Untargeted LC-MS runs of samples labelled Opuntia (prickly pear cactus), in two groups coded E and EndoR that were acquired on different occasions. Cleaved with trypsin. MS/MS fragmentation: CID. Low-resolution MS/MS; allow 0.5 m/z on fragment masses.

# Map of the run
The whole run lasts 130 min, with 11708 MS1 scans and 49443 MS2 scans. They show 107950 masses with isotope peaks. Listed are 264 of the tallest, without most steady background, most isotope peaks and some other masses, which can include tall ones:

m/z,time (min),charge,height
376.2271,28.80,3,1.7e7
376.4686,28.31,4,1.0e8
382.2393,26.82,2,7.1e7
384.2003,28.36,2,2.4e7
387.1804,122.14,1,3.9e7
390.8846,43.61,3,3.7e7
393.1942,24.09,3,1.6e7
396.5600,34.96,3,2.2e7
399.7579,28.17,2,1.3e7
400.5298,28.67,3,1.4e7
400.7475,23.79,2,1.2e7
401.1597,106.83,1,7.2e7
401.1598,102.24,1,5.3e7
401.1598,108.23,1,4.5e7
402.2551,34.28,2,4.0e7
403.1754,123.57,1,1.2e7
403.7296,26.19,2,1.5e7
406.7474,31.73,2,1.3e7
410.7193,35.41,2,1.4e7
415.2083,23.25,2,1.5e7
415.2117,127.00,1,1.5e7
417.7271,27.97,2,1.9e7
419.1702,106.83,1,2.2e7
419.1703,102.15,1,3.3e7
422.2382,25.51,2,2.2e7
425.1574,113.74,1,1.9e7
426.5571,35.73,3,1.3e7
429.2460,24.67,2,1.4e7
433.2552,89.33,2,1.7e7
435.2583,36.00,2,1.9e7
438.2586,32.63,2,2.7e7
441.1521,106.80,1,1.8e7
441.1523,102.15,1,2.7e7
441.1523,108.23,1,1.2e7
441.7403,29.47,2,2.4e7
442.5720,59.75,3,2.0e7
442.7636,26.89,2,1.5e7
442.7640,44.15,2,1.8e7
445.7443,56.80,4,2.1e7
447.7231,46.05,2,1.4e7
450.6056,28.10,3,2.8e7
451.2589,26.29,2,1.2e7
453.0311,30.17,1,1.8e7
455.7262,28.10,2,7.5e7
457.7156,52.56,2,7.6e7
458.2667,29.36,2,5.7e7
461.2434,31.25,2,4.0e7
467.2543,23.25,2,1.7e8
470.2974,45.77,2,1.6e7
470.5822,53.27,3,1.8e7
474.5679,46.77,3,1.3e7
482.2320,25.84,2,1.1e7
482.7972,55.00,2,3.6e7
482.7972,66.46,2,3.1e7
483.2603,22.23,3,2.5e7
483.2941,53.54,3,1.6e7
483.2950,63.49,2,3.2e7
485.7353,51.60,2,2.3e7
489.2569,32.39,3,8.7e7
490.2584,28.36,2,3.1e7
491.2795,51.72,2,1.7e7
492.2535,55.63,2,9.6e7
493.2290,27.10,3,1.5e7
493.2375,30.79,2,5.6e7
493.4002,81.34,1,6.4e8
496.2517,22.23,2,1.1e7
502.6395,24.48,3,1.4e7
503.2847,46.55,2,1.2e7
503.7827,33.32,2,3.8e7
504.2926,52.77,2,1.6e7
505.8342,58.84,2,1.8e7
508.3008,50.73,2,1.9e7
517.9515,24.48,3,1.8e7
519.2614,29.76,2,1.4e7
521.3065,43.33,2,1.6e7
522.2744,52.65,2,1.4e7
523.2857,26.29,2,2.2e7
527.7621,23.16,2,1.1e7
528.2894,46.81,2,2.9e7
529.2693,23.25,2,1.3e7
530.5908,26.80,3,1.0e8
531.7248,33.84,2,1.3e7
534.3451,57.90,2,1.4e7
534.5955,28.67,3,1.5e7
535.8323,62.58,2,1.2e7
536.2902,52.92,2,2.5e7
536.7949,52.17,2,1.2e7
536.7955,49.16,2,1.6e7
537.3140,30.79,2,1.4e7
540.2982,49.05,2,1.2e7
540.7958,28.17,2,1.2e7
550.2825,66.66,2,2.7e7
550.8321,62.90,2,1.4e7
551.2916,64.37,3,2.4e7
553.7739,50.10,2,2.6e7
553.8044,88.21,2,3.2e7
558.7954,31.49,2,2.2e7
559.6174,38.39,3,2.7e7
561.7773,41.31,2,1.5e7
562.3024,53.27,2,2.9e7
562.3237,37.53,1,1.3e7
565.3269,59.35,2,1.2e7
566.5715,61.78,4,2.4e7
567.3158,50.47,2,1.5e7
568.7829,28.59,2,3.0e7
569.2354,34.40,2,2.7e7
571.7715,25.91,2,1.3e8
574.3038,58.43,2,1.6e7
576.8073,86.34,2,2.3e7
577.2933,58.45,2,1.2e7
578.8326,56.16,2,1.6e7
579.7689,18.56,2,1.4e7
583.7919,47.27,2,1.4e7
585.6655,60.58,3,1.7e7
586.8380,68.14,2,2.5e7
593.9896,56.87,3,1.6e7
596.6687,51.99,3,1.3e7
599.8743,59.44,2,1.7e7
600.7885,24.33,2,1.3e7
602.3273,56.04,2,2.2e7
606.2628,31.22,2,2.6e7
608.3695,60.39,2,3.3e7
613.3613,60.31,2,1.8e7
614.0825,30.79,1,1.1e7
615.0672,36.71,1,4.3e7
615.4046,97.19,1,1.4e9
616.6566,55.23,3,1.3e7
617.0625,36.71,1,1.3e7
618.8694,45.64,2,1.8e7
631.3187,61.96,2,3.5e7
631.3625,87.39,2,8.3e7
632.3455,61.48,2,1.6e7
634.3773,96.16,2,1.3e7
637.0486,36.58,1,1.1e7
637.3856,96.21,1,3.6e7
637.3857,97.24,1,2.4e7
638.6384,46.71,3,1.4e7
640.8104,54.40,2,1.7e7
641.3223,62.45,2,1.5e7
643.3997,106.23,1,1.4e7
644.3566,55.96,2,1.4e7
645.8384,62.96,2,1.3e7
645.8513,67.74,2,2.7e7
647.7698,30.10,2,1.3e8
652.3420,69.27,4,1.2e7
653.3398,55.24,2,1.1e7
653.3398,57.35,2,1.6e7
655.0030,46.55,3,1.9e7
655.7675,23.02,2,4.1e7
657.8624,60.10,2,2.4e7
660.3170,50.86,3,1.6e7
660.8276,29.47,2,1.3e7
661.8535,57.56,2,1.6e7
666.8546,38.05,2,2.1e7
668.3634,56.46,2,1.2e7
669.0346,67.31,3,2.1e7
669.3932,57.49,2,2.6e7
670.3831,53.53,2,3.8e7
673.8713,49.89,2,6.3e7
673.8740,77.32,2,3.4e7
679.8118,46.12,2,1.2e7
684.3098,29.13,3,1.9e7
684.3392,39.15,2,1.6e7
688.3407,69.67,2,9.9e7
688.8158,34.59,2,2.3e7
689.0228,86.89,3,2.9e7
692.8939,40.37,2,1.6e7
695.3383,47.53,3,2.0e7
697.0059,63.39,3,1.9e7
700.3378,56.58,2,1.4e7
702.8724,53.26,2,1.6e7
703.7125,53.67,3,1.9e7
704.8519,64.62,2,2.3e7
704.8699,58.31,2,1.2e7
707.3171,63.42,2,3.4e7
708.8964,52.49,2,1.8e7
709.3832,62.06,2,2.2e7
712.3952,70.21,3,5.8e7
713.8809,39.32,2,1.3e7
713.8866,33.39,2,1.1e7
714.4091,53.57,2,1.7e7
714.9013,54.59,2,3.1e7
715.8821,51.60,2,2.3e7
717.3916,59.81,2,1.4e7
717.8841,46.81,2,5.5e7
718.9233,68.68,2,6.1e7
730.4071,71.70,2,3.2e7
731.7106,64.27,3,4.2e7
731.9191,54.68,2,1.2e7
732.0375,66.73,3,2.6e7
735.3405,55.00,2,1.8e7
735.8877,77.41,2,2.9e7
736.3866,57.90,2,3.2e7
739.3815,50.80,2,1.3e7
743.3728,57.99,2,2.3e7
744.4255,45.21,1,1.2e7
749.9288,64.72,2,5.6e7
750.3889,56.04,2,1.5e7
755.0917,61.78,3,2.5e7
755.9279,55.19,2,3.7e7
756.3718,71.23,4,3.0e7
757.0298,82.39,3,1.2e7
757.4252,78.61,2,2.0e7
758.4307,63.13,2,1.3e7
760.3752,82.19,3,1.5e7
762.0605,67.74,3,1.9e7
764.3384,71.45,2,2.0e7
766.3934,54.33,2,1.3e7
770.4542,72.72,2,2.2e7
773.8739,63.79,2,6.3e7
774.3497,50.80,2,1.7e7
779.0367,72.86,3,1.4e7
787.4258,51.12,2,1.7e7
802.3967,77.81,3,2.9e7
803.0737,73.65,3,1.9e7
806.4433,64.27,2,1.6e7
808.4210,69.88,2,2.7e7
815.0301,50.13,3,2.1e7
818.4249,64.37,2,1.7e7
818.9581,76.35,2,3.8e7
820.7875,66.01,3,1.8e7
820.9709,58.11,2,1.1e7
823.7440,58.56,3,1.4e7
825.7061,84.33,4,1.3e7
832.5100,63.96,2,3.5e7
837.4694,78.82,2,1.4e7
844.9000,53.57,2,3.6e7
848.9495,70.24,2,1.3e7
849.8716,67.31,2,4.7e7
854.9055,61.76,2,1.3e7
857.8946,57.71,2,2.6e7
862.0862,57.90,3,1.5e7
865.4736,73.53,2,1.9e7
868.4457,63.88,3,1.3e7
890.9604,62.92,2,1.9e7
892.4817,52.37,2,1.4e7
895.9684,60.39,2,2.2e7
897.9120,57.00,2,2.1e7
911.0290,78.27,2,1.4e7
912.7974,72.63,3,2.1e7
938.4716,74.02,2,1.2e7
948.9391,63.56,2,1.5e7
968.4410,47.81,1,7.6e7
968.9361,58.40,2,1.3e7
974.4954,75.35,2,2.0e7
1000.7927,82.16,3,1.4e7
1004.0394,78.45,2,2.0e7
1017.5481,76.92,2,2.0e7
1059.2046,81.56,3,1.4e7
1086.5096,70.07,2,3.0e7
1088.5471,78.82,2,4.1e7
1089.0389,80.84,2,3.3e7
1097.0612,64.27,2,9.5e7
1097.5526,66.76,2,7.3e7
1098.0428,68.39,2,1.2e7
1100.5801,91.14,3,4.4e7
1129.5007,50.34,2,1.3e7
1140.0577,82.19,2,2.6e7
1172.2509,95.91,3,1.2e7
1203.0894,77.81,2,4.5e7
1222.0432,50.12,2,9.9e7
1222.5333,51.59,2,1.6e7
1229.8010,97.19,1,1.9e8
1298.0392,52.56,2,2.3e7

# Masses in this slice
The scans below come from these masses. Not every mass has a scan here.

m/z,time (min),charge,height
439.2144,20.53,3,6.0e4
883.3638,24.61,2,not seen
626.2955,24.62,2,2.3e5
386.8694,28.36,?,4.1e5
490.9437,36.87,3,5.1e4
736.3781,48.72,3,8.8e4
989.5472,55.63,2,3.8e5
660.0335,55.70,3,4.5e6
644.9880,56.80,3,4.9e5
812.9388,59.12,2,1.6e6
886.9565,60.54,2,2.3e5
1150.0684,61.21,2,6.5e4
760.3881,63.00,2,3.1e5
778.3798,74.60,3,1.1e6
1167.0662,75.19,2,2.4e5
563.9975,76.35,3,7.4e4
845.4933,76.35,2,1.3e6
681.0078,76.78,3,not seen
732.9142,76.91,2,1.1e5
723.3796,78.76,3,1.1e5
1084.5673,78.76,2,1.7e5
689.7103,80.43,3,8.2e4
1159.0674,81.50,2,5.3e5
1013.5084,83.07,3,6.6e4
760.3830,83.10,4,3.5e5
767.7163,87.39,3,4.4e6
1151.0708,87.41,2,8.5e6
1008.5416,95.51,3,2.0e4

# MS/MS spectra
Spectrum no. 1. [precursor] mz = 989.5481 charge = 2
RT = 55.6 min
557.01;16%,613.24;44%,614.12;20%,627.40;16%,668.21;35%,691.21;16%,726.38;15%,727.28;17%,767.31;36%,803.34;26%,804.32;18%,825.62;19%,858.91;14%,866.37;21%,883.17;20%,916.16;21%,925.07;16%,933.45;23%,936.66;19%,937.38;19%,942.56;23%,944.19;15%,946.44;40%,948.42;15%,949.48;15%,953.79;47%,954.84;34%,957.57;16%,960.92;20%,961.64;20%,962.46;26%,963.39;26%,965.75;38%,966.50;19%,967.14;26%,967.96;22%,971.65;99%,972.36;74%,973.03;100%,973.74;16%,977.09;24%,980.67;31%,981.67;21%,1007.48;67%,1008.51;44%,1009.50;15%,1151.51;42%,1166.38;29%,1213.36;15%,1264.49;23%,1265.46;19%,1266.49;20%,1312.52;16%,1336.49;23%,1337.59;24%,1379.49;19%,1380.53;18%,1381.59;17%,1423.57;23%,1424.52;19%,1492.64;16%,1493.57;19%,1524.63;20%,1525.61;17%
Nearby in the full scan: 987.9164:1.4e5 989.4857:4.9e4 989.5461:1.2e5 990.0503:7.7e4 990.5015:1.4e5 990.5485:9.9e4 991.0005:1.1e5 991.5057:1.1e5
Proposed sequence: ITGTIIDEQPLAIHTIDK
Certainty: near certain, 99%
Not ruled out: none close
Assigned peaks:
m/z 971.65: b9
m/z 1007.48: y9
m/z 613.24: y5
m/z 1008.51: y9+i
m/z 980.67: precursor-18^2
m/z 803.34: y14^2
m/z 1264.49: y11
m/z 614.12: y5+i
m/z 1265.46: y11+i
m/z 1379.49: y12
m/z 1380.53: y12+i
m/z 1492.64: y13
m/z 726.38: y6

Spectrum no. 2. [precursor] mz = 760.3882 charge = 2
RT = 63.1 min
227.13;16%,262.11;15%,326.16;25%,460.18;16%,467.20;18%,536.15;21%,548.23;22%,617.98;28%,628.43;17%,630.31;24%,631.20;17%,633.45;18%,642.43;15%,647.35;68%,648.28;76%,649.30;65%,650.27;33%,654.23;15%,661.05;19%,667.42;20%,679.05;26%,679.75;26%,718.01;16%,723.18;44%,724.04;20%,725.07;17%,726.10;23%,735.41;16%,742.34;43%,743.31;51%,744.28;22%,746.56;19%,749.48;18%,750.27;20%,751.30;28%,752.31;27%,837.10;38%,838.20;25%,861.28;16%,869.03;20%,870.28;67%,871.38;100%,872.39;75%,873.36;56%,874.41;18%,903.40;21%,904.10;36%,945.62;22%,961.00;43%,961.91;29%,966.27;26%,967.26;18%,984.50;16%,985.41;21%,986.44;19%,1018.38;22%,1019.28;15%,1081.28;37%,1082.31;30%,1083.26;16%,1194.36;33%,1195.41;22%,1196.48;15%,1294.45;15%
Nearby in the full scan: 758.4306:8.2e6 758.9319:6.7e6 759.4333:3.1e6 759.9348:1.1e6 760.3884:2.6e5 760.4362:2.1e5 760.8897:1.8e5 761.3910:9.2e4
Proposed sequence: LLVLDESDEMLSR
Certainty: near certain, 99%
Not ruled out: none close
Assigned peaks:
m/z 647.35: y11^2
m/z 837.10: y7
m/z 1081.28: y9
m/z 1194.36: y10
m/z 1082.31: y9+i
m/z 751.30: precursor-18^2
m/z 966.27: y8
m/z 838.20: y7+i
m/z 326.16: b3
m/z 1195.41: y10+i
m/z 536.15: b5-18
m/z 750.27: y6
m/z 967.26: y8+i
m/z 227.13: b2
m/z 262.11: y2

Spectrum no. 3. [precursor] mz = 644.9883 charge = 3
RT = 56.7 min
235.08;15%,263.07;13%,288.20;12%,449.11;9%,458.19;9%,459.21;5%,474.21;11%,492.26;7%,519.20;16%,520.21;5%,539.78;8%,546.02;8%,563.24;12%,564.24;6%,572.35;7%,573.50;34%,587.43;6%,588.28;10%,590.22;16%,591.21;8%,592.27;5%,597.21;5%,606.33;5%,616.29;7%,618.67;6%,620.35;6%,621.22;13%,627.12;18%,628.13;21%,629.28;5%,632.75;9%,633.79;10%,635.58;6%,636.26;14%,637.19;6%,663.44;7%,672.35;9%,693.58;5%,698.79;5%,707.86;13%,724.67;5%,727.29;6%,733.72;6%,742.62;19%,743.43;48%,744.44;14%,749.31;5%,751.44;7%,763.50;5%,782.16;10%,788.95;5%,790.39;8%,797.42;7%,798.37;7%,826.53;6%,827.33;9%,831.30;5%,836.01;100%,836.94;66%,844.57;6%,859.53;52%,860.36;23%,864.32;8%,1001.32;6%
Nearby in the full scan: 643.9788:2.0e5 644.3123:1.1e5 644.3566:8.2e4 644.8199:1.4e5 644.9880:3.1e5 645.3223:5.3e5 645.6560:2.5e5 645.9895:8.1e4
Proposed sequence: YVGEPMSHLESIASSAVR
Certainty: very likely, 90%
Not ruled out: none close
Assigned peaks:
m/z 836.01: y16^2
m/z 742.62: y14^2 or b14-18^2
m/z 590.22: y6
m/z 519.20: y5
m/z 235.08: a2
m/z 707.86: b13^2
m/z 263.07: b2
m/z 563.24: b10-18^2
m/z 449.11: b4
m/z 672.35: b12^2
m/z 546.02: b5
m/z 591.21: y6+i
m/z 790.39: y8
m/z 751.44: b14^2
m/z 520.21: y5+i

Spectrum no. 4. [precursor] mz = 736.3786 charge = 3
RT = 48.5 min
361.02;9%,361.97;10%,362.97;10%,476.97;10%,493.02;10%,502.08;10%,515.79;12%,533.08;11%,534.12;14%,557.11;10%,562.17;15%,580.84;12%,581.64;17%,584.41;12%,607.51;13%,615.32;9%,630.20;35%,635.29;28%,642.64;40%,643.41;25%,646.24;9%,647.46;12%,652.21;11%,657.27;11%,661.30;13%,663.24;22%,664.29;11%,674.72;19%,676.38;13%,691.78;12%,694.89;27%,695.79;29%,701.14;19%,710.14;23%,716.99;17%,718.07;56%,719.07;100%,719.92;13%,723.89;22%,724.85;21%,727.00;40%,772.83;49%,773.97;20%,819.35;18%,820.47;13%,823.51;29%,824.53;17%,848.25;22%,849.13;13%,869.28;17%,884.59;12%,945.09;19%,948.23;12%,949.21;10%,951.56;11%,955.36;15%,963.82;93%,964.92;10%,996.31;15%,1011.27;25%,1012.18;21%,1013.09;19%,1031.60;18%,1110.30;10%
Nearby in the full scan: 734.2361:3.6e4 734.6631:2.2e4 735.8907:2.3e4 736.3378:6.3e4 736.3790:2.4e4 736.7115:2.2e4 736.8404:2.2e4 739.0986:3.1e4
Proposed sequence: RYEIVN[Deamidated]GVVEVEGVTNETAK
Certainty: likely, 75%
Not ruled out: none close
Assigned peaks:
m/z 772.83: b14^2
m/z 630.20: b11^2
m/z 823.51: y16^2 or b15^2
m/z 694.89: b12^2
m/z 663.24: y6
m/z 1031.60: b9
m/z 819.35: y8
m/z 562.17: y5 or b4
m/z 661.30: b5
m/z 580.84: b10^2
m/z 664.29: y6+i

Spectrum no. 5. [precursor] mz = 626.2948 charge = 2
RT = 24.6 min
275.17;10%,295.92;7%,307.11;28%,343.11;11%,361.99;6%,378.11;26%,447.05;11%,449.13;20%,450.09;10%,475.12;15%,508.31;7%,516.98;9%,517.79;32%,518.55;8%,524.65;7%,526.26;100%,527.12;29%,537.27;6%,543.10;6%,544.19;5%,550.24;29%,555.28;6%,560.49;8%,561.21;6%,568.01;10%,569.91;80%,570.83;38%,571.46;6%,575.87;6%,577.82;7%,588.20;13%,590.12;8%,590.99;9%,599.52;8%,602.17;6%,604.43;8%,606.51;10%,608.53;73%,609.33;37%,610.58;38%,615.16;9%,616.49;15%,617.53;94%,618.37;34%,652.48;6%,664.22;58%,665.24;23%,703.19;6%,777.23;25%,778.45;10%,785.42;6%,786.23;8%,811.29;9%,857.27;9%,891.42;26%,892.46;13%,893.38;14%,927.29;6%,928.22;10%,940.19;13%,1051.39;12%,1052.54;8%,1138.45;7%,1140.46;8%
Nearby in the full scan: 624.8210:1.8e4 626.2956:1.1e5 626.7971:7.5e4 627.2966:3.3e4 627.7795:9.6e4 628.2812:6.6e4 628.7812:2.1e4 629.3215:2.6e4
Proposed sequence: ISC[Carbamidomethyl]NLNTAAC[Carbamidomethyl]K
Certainty: near certain, 99%
Not ruled out: none close
Assigned peaks:
m/z 526.26: y9^2
m/z 617.53: precursor-18^2
m/z 569.91: y10^2
m/z 664.22: y6
m/z 550.24: y5
m/z 307.11: y2
m/z 891.42: y8
m/z 378.11: y3
m/z 777.23: y7
m/z 665.24: y6+i
m/z 449.13: y4
m/z 475.12: b4
m/z 588.20: b5
m/z 892.46: y8+i
m/z 1051.39: y9
m/z 447.05: a4
m/z 343.11: b3-18
m/z 857.27: b8-17
m/z 786.23: b7-17
m/z 1052.54: y9+i
m/z 1138.45: y10
m/z 785.42: b7-18
m/z 927.29: b9-18

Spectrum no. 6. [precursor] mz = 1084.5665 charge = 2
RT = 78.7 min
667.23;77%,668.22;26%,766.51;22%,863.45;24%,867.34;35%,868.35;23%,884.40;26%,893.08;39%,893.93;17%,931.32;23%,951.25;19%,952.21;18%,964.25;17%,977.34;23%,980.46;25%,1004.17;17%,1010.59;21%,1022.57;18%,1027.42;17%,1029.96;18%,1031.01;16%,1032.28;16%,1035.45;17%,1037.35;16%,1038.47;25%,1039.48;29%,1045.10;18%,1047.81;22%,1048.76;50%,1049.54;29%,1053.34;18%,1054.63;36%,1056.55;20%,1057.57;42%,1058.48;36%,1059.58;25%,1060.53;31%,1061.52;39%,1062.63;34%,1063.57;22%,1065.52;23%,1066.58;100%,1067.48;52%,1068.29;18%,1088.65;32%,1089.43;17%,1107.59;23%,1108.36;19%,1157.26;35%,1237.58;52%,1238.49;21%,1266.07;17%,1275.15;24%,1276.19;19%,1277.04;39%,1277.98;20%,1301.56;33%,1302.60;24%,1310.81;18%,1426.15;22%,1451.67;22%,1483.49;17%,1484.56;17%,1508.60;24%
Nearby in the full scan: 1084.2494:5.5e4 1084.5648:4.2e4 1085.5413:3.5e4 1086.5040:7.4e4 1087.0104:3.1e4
Proposed sequence: VNVYELNVEQLTVSEYLR
Certainty: very likely, 90%
Not ruled out: none close
Assigned peaks:
m/z 667.23: y5
m/z 1237.58: y10
m/z 867.34: y7
m/z 1301.56: b11
m/z 1060.53: b9
m/z 668.22: y5+i
m/z 980.46: y8
m/z 1302.60: b11+i
m/z 868.35: y7+i
m/z 931.32: b8
m/z 1238.49: y10+i

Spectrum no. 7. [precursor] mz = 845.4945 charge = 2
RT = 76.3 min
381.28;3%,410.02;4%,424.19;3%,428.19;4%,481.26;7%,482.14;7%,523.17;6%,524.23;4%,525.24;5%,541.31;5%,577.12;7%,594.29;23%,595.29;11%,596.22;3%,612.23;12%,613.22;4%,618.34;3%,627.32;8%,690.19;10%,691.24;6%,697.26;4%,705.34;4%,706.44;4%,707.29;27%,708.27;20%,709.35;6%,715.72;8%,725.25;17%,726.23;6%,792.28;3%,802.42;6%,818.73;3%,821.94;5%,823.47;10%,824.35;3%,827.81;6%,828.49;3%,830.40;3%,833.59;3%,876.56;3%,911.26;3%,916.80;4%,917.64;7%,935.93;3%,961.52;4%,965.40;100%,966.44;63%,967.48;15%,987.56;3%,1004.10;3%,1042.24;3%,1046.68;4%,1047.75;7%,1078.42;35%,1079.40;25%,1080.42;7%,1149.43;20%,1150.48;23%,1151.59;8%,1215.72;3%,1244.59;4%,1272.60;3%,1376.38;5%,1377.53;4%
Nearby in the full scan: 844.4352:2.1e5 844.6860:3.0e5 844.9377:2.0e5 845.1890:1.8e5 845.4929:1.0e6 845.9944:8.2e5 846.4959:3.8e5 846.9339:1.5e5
Proposed sequence: ITVNLALPYSSLLASK
Certainty: near certain, 99%
Not ruled out: none close
Assigned peaks:
m/z 965.40: y9
m/z 966.44: y9+i
m/z 1078.42: y10
m/z 707.29: b7-18
m/z 1079.40: y10+i
m/z 594.29: b6-18
m/z 1149.43: y11
m/z 725.25: b7
m/z 612.23: b6
m/z 595.29: b6-18+i
m/z 523.17: b5-18
m/z 726.23: b7+i
m/z 541.31: b5
m/z 613.22: b6+i
m/z 410.02: b4-18
m/z 428.19: b4
m/z 697.26: a7
m/z 705.34: y7
m/z 618.34: y6
m/z 1272.60: b12

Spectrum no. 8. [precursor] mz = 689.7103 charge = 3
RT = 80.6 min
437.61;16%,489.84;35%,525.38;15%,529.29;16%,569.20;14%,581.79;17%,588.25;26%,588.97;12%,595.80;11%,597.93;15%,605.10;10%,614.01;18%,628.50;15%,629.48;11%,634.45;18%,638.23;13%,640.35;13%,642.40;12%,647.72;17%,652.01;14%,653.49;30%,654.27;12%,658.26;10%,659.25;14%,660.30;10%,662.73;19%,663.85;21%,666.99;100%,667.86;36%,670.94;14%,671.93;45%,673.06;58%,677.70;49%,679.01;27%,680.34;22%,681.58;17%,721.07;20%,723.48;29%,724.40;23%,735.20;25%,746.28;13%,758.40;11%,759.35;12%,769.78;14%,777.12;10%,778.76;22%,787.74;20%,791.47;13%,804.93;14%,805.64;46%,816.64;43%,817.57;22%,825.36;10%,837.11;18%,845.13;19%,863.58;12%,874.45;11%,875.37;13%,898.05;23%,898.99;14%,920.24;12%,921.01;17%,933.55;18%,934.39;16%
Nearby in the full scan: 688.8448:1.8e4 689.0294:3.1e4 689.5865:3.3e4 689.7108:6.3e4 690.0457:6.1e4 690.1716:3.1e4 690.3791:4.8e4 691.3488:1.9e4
Proposed sequence: SNAYWLGLLAHLQAASVPR
Certainty: near certain, 99%
Not ruled out: none close
Assigned peaks:
m/z 666.99: y13^2
m/z 805.64: b15^2
m/z 816.64: y15^2
m/z 489.84: y9^2
m/z 723.48: y14^2
m/z 735.20: b6
m/z 898.05: y16^2
m/z 933.55: y17^2
m/z 614.01: b11^2
m/z 529.29: y5
m/z 525.38: y10^2

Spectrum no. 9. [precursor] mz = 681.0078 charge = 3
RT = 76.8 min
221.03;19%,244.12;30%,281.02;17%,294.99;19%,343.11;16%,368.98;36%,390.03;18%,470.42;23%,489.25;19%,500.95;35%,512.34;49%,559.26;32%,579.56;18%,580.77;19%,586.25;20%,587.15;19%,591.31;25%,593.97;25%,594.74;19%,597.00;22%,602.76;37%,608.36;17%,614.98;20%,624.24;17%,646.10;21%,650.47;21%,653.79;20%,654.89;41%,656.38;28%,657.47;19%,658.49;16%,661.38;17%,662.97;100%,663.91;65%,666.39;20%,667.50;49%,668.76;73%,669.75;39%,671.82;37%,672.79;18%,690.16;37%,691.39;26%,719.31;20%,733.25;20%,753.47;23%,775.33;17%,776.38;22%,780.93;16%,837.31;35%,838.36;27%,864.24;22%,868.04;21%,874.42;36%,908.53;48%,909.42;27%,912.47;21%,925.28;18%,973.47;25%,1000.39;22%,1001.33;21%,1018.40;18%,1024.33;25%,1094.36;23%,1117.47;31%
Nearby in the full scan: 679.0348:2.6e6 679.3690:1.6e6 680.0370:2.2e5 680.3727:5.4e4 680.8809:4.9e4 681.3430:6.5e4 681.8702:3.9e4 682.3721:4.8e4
Proposed sequence: no reliable match

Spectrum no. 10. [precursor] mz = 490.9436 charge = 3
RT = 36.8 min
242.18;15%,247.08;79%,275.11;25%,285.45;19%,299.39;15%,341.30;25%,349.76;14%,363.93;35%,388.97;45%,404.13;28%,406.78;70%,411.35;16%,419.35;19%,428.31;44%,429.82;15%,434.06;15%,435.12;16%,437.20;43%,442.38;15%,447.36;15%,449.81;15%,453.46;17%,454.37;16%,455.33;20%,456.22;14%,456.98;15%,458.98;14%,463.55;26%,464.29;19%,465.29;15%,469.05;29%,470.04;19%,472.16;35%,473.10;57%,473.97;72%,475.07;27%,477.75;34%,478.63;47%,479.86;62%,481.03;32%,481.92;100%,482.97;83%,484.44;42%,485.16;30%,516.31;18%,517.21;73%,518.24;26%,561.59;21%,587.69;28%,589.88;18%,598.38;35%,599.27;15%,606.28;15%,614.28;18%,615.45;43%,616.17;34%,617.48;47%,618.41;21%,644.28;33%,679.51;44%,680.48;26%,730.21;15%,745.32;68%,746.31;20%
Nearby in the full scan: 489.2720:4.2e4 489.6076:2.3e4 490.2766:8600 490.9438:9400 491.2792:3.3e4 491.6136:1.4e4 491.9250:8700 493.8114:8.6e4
Proposed sequence: IKEQVQEVLEGAK
Certainty: near certain, 99%
Not ruled out: none close
Assigned peaks:
m/z 517.21: y5
m/z 745.32: y7
m/z 679.51: y12^2
m/z 428.31: b7^2
m/z 615.45: y11^2
m/z 437.20: y8^2
m/z 363.93: b6^2
m/z 598.38: b5
m/z 477.75: b8^2
m/z 616.17: y6
m/z 485.16: precursor-18^3
m/z 404.13: y4
m/z 518.24: y5+i
m/z 275.11: y3
m/z 746.31: y7+i
m/z 242.18: b2
m/z 599.27: b5+i

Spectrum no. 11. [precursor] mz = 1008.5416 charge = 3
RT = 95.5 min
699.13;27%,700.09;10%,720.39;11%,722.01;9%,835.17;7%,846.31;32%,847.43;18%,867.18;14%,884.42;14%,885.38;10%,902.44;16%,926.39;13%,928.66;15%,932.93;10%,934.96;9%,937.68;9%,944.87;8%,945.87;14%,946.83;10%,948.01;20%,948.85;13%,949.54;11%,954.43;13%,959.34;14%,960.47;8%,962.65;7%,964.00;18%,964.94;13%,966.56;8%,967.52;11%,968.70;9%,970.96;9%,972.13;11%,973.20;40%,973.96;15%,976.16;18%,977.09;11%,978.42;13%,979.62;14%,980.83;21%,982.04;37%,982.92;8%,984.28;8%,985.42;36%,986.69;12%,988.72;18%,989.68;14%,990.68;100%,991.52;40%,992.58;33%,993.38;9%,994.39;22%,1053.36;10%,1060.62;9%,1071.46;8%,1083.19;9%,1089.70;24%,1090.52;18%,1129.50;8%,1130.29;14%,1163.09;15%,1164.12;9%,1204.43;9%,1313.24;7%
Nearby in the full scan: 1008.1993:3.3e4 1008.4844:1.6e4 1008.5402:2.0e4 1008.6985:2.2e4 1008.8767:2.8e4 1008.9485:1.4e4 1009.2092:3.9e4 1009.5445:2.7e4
Proposed sequence: QVIALC[Carbamidomethyl]QAPFLLDDPNVGLLFPADAVAR
Certainty: very likely, 90%
Not ruled out: none close
Assigned peaks:
m/z 846.31: y8
m/z 699.13: y7
m/z 1089.70: b20^2
m/z 948.01: b17^2
m/z 847.43: y8+i
m/z 1163.09: b21^2
m/z 884.42: b8
m/z 959.34: y9
m/z 720.39: y14^2
m/z 885.38: b8+i
m/z 700.09: y7+i
m/z 960.47: y9+i
m/z 1129.50: y11
m/z 835.17: y16^2

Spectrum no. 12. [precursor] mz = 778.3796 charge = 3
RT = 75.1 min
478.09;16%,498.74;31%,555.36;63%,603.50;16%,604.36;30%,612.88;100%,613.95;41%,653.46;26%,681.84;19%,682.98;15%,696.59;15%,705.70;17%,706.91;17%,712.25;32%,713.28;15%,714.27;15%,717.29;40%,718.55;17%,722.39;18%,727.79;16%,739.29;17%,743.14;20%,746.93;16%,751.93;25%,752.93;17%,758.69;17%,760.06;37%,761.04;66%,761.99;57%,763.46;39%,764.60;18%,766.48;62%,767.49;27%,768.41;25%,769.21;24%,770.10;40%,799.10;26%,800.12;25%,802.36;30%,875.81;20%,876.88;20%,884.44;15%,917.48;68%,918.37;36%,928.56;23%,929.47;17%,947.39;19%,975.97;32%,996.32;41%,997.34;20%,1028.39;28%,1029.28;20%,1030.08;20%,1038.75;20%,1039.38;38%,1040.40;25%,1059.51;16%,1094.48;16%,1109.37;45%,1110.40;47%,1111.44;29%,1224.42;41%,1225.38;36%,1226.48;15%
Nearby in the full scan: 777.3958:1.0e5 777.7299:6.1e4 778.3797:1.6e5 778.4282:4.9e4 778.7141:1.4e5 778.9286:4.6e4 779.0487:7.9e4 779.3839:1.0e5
Proposed sequence: LAM[Oxidation]QEFM[Oxidation]ILPVGATSFSEAMK
Certainty: very likely, 90%
Not ruled out: none close
Assigned peaks:
m/z 612.88: y12^2
m/z 1110.40: y20^2
m/z 1109.37: b9
m/z 1224.42: y12
m/z 996.32: b8
m/z 717.29: b13^2
m/z 1225.38: y12+i
m/z 712.25: y6
m/z 802.36: b15-18^2
m/z 1028.39: y10
m/z 653.46: b11^2
m/z 928.56: b17^2 or y17-18^2
m/z 1029.28: y10+i
m/z 997.34: b8+i
m/z 875.81: b16-18^2
m/z 681.84: b12^2
m/z 478.09: y4
m/z 713.28: y6+i

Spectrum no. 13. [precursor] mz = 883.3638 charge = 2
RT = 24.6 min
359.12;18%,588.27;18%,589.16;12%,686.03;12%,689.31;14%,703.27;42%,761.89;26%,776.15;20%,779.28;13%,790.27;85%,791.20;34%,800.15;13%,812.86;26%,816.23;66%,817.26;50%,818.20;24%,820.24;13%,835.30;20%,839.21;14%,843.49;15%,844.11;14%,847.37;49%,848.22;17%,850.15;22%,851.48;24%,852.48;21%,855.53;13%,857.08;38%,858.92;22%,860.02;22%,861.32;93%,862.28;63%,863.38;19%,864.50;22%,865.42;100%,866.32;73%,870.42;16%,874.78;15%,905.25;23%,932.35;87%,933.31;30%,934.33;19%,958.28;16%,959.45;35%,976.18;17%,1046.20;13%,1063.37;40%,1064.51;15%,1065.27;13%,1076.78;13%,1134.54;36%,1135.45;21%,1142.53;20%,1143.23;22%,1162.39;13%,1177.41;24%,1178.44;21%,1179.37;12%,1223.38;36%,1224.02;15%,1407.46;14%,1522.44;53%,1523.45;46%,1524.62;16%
Proposed sequence: ENSEENMAASDSAADPK
Certainty: near certain, 99%
Not ruled out: none close
Assigned peaks:
m/z 861.32: y9
m/z 932.35: y10
m/z 790.27: y8
m/z 816.23: b7-18
m/z 862.28: y9+i
m/z 1522.44: b15 or y15
m/z 703.27: y7
m/z 1063.37: y11
m/z 791.20: y8+i
m/z 933.31: y10+i
m/z 761.89: y15^2
m/z 1177.41: y12
m/z 905.25: b8
m/z 588.27: y6
m/z 359.12: y3
m/z 976.18: b9
m/z 958.28: b9-18
m/z 1064.51: y11+i
m/z 1407.46: b14
m/z 1046.20: b10-17
m/z 589.16: b5

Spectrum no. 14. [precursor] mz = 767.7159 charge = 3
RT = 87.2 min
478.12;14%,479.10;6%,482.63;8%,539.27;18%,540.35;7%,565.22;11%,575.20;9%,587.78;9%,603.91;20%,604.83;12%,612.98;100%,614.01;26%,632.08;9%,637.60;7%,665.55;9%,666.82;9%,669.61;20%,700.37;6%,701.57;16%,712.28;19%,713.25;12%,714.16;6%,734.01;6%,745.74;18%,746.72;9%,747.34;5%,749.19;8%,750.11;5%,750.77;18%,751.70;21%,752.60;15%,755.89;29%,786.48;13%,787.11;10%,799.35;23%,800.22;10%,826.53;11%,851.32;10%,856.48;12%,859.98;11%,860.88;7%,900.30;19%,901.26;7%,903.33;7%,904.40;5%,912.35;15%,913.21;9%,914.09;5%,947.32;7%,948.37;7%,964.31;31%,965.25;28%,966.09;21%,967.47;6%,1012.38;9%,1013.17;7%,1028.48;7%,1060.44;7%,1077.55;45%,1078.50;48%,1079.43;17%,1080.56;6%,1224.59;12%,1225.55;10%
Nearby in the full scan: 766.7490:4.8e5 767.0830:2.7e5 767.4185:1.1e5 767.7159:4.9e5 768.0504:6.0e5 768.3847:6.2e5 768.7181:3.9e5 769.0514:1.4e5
Against scan 12, this peptide measures about 31.99 Da lighter. Recurring here: scan 12's y4, y6, y10, y12 and y12^2. Shifted by that mass, divided by the ion's charge: scan 12's b8 to 964.31, b9 to 1077.55, b13^2 to 701.57.
Proposed sequence: LAMQEFMILPVGATSFSEAMK
Certainty: very likely, 90%
Not ruled out: none close
Assigned peaks:
m/z 612.98: y12^2
m/z 1078.50: b20^2
m/z 1077.55: b9
m/z 964.31: b8
m/z 799.35: y7
m/z 603.91: y12-18^2
m/z 669.61: y13^2
m/z 900.30: y8
m/z 712.28: y6
m/z 701.57: b13^2
m/z 912.35: b17^2
m/z 478.12: y4
m/z 786.48: b15-18^2
m/z 1224.59: y12
m/z 565.22: y5
m/z 859.98: b16-18^2
m/z 1225.55: y12+i
m/z 800.22: y7+i
m/z 851.32: b7
m/z 587.78: b10^2
m/z 1012.38: b19^2
m/z 901.26: y8+i
m/z 1028.48: y10
m/z 1060.44: b9-17
m/z 947.32: b8-17
m/z 479.10: y4+i

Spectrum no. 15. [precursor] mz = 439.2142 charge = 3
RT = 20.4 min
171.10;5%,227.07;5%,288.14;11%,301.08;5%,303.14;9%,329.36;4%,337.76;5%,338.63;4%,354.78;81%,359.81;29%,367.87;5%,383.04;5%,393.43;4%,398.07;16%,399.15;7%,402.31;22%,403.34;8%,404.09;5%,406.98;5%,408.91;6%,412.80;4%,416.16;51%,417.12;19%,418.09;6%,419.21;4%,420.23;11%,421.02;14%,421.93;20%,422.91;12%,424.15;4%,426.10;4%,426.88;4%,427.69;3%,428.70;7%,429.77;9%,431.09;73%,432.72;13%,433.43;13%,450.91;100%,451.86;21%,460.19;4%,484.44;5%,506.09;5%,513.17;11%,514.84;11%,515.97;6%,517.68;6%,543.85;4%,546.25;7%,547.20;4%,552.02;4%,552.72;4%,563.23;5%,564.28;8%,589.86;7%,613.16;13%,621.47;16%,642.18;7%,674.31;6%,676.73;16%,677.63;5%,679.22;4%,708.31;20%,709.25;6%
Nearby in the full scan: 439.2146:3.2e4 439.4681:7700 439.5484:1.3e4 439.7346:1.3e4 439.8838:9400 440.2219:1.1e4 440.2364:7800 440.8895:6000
Proposed sequence: HYDPEKEELR
Certainty: near certain, 99%
Not ruled out: none close
Assigned peaks:
m/z 450.91: y7^2
m/z 416.16: b3
m/z 402.31: y6^2
m/z 398.07: b3-18
m/z 433.43: precursor-18^3
m/z 513.17: b4
m/z 288.14: y2
m/z 514.84: b8^2
m/z 546.25: y4
m/z 642.18: b5
m/z 589.86: y9^2
m/z 674.31: y5
m/z 301.08: b2

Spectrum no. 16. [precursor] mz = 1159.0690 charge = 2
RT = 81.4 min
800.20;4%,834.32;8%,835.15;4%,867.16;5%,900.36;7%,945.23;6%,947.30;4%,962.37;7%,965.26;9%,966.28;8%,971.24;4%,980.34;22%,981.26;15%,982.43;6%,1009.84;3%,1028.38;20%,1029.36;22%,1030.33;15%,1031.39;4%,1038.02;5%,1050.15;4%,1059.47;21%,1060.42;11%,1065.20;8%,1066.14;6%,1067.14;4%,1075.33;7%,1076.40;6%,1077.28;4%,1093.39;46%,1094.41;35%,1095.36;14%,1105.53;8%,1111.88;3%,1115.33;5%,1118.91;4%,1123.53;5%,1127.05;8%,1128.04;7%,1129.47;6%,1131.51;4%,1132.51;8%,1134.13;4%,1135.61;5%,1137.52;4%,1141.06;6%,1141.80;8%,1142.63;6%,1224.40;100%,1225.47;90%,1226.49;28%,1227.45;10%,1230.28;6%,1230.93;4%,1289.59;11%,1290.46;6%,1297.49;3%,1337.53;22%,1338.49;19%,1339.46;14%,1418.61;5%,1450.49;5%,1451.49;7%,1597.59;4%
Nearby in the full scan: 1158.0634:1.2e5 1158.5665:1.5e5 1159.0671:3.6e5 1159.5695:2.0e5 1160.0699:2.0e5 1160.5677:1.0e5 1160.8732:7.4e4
Compared with scan 12, the neutral mass is about 15.99 Da lighter. The peaks in common include that scan's y10 and y12. Shifted by that mass: that scan's b8 to 980.34, b9 to 1093.39.
Proposed sequence: LAMQEFM[Oxidation]ILPVGATSFSEAMK
Certainty: likely, 65%
Not ruled out: LAM[Oxidation]QEFMILPVGATSFSEAMK (long shot, 25%)
Assigned peaks (best match):
m/z 1224.40: y12
m/z 1225.47: y12+i
m/z 1093.39: b9
m/z 1094.41: b9+i
m/z 980.34: b8
m/z 1337.53: y13
m/z 1028.38: y10
m/z 1338.49: y13+i
m/z 981.26: b8+i
m/z 1289.59: b11
m/z 900.36: y8
m/z 962.37: b8-18
m/z 1075.33: b9-18
m/z 1290.46: b11+i
m/z 867.16: b7
m/z 971.24: y9
m/z 1597.59: y15

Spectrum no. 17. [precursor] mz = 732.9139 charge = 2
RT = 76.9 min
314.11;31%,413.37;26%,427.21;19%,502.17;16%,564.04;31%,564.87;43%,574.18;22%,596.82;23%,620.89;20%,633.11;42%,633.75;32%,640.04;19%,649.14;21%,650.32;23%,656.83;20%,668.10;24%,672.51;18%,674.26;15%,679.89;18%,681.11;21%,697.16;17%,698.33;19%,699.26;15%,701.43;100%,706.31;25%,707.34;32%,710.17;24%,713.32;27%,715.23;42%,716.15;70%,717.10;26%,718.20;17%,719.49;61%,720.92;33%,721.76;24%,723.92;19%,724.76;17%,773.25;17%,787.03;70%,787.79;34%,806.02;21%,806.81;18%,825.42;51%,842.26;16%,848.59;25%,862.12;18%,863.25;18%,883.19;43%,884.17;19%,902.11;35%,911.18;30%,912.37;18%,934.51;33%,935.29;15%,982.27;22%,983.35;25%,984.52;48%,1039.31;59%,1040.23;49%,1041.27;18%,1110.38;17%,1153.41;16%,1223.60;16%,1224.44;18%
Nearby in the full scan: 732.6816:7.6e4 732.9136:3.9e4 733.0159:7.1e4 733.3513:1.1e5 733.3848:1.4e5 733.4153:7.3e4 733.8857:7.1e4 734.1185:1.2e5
Proposed sequence: LQIQAYVFDVIR
Certainty: very likely, 90%
Not ruled out: none close
Assigned peaks:
m/z 649.14: y5
m/z 723.92: precursor-18^2
m/z 1110.38: y9
m/z 502.17: y4
m/z 1223.60: y10

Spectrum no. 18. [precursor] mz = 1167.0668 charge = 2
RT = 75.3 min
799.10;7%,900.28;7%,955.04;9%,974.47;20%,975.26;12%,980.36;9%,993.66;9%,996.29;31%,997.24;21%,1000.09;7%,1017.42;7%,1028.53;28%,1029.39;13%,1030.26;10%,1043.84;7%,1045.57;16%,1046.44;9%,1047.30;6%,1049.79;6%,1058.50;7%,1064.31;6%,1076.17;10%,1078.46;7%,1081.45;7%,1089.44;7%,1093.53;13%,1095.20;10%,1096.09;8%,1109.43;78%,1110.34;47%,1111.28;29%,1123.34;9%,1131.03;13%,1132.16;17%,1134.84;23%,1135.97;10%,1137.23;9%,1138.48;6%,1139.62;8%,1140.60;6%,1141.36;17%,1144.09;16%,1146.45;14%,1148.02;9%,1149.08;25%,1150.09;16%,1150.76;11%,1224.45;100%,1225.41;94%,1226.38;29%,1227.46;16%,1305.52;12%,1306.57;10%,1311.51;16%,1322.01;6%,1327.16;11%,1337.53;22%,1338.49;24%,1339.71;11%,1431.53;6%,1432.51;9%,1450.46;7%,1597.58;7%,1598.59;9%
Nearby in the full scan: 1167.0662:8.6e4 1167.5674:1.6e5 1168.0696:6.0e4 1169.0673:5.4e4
Same neutral mass as scan 12, at another charge and at about the same time. Recurring here: scan 12's b8, b9 and y12.
Proposed sequence: LAM[Oxidation]QEFM[Oxidation]ILPVGATSFSEAMK
Certainty: very likely, 90%
Not ruled out: none close
Assigned peaks:
m/z 1224.45: y12
m/z 1225.41: y12+i
m/z 1109.43: b9
m/z 1110.34: b9+i
m/z 996.29: b8
m/z 1337.53: y13
m/z 997.24: b8+i
m/z 1305.52: b11
m/z 1306.57: b11+i
m/z 1597.58: y15
m/z 1081.45: a9
m/z 900.28: y8

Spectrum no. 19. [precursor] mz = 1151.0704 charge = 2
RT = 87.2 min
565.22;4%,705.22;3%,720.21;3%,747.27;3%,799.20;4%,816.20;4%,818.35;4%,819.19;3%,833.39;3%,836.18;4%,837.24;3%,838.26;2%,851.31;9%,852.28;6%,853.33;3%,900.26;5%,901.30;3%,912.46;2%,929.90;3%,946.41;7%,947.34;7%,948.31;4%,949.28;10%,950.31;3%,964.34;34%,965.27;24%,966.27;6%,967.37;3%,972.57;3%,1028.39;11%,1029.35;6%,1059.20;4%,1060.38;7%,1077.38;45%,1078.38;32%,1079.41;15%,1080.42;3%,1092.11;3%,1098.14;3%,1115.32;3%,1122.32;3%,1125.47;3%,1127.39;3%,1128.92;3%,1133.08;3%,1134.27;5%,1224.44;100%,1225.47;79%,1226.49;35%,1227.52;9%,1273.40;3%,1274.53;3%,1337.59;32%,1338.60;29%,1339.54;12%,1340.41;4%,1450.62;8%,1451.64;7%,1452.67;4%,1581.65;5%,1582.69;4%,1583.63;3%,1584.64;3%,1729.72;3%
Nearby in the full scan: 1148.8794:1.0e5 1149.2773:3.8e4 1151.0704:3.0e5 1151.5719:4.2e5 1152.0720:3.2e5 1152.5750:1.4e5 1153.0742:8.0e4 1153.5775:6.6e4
The same neutral mass as scan 14, in a different charge state and at about the same time. Shared peaks include scan 14's b7, b8, b9, y5, y7, y8, y10 and y12.
Proposed sequence: LAMQEFMILPVGATSFSEAMK
Certainty: near certain, 99%
Not ruled out: none close
Assigned peaks:
m/z 1224.44: y12
m/z 1225.47: y12+i
m/z 1077.38: b9
m/z 964.34: b8
m/z 1078.38: b9+i
m/z 1337.59: y13
m/z 1338.60: y13+i
m/z 965.27: b8+i
m/z 1028.39: y10
m/z 851.31: b7
m/z 1450.62: y14
m/z 1451.64: y14+i
m/z 947.34: b8-17
m/z 946.41: b8-18
m/z 1060.38: b9-17
m/z 1029.35: y10+i
m/z 852.28: b7+i
m/z 1581.65: y15
m/z 900.26: y8
m/z 1582.69: y15+i
m/z 948.31: b8-17+i
m/z 565.22: y5
m/z 799.20: y7
m/z 720.21: b6
m/z 1127.39: y11
m/z 833.39: b7-18
m/z 901.30: y8+i

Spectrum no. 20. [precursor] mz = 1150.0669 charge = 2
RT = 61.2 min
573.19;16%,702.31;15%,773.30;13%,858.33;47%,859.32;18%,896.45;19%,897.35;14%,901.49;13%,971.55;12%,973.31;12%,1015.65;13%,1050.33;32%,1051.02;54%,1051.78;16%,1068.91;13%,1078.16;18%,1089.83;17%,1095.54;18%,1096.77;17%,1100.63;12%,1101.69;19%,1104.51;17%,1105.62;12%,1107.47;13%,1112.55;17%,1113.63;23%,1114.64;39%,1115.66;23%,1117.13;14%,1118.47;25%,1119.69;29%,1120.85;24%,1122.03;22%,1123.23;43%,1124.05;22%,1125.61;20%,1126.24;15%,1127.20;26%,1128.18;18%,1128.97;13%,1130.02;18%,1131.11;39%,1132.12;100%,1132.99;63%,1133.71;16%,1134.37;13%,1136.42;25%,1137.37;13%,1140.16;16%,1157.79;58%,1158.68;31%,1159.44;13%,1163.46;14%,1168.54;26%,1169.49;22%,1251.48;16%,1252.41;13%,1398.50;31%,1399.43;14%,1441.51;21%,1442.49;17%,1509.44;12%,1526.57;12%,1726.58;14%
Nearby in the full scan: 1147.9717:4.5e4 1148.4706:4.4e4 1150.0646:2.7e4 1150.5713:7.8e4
Proposed sequence: AKPAEYLQFDYDGLDQNLAK
Certainty: very likely, 90%
Not ruled out: none close
Assigned peaks:
m/z 858.33: y8
m/z 1114.64: y19^2
m/z 1050.33: y18^2
m/z 1398.50: y12
m/z 1118.47: y10-18
m/z 1136.42: y10
m/z 1441.51: b12
m/z 859.32: y8+i
m/z 1442.49: b12+i
m/z 1251.48: y11
m/z 573.19: y5
m/z 1726.58: b15
m/z 1399.43: y12+i
m/z 1163.46: b10
m/z 773.30: b7
m/z 901.49: b8
m/z 1252.41: y11+i
m/z 1137.37: y10+i
m/z 1526.57: y13
m/z 973.31: y9

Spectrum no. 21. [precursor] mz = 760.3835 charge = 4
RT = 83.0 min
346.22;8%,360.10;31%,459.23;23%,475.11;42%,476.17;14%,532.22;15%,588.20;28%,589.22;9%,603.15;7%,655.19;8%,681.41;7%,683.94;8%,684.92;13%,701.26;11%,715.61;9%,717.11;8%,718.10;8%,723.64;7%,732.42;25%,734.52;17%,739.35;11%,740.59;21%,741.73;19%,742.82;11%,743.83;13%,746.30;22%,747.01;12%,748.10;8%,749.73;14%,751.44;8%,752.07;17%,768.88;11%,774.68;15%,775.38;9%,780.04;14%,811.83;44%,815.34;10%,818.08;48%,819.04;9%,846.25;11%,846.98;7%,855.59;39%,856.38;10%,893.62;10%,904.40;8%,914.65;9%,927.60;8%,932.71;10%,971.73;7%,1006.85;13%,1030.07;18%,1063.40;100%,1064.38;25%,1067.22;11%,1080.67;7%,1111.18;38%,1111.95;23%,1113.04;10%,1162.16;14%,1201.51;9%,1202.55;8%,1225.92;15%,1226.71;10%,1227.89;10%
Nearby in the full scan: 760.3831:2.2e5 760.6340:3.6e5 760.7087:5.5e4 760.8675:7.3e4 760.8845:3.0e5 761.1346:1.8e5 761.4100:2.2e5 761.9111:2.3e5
Proposed sequence: LEGERDITLGFVDLLRDDYTEIDANR
Certainty: near certain, 99%
Not ruled out: none close
Assigned peaks:
m/z 1063.40: y18^2
m/z 818.08: y7 or b21^3
m/z 475.11: y4
m/z 1111.18: b19^2
m/z 360.10: y3
m/z 588.20: y5
m/z 1225.92: b21^2
m/z 476.17: y4+i
m/z 780.04: b14^2
m/z 1006.85: y17^2
m/z 1227.89: y21^2
m/z 914.65: b16^2
m/z 589.22: y5+i
m/z 904.40: y15^2
m/z 717.11: y6
m/z 723.64: b13^2
m/z 971.73: b17^2

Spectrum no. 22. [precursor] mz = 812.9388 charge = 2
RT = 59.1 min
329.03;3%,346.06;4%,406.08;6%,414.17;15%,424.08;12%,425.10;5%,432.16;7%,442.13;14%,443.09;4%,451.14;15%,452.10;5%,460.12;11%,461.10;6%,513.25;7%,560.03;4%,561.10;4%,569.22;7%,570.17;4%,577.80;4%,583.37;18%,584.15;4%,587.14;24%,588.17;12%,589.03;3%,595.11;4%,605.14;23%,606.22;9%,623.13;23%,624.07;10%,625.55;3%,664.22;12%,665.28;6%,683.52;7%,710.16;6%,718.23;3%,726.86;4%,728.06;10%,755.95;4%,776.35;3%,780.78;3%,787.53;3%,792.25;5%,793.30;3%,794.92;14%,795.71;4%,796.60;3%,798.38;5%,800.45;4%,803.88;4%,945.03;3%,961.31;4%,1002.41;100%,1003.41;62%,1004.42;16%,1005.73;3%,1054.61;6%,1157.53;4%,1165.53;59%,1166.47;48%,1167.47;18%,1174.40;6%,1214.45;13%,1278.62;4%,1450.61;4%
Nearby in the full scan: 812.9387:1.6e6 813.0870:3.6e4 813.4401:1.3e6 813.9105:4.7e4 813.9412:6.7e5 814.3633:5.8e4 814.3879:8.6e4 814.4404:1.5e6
Proposed sequence: ATSSIYPLQNVYIR
Certainty: near certain, 99%
Not ruled out: none close
Assigned peaks:
m/z 1002.41: y8
m/z 1003.41: y8+i
m/z 1165.53: y9
m/z 1166.47: y9+i
m/z 605.14: b6-18
m/z 623.13: b6
m/z 583.37: y9^2
m/z 451.14: y3
m/z 442.13: b5-18
m/z 664.22: y5
m/z 460.12: b5
m/z 624.07: b6+i
m/z 606.22: b6-18+i
m/z 432.16: a5
m/z 665.28: y5+i
m/z 1174.40: b11
m/z 792.25: y6
m/z 452.10: y3+i
m/z 803.88: precursor-18^2
m/z 726.86: y12^2
m/z 1278.62: y10
m/z 595.11: a6
m/z 1450.61: b13
m/z 961.31: b9
m/z 1157.53: b11-17
m/z 793.30: y6+i
m/z 329.03: b4-18

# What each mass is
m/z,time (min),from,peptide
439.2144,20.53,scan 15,HYDPEKEELR
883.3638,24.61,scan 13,ENSEENMAASDSAADPK
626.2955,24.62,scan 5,ISC[Carbamidomethyl]NLNTAAC[Carbamidomethyl]K
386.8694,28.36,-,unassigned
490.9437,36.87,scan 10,IKEQVQEVLEGAK
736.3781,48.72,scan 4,RYEIVN[Deamidated]GVVEVEGVTNETAK (uncertain)
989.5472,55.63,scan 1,ITGTIIDEQPLAIHTIDK
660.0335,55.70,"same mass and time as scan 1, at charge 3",ITGTIIDEQPLAIHTIDK
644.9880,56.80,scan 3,YVGEPMSHLESIASSAVR
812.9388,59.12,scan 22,ATSSIYPLQNVYIR
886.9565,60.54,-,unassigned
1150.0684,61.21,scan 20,AKPAEYLQFDYDGLDQNLAK
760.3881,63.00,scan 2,LLVLDESDEMLSR
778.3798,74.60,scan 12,LAM[Oxidation]QEFM[Oxidation]ILPVGATSFSEAMK
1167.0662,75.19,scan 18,LAM[Oxidation]QEFM[Oxidation]ILPVGATSFSEAMK
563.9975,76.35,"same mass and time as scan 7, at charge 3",ITVNLALPYSSLLASK
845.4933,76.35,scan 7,ITVNLALPYSSLLASK
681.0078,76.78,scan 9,unassigned
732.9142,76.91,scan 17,LQIQAYVFDVIR
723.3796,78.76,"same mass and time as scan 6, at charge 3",VNVYELNVEQLTVSEYLR
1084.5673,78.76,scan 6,VNVYELNVEQLTVSEYLR
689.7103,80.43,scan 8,SNAYWLGLLAHLQAASVPR
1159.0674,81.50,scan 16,LAMQEFM[Oxidation]ILPVGATSFSEAMK (site uncertain)
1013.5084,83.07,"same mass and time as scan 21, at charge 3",LEGERDITLGFVDLLRDDYTEIDANR
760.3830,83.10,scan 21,LEGERDITLGFVDLLRDDYTEIDANR
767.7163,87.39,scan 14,LAMQEFMILPVGATSFSEAMK
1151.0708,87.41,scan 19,LAMQEFMILPVGATSFSEAMK
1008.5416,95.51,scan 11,QVIALC[Carbamidomethyl]QAPFLLDDPNVGLLFPADAVAR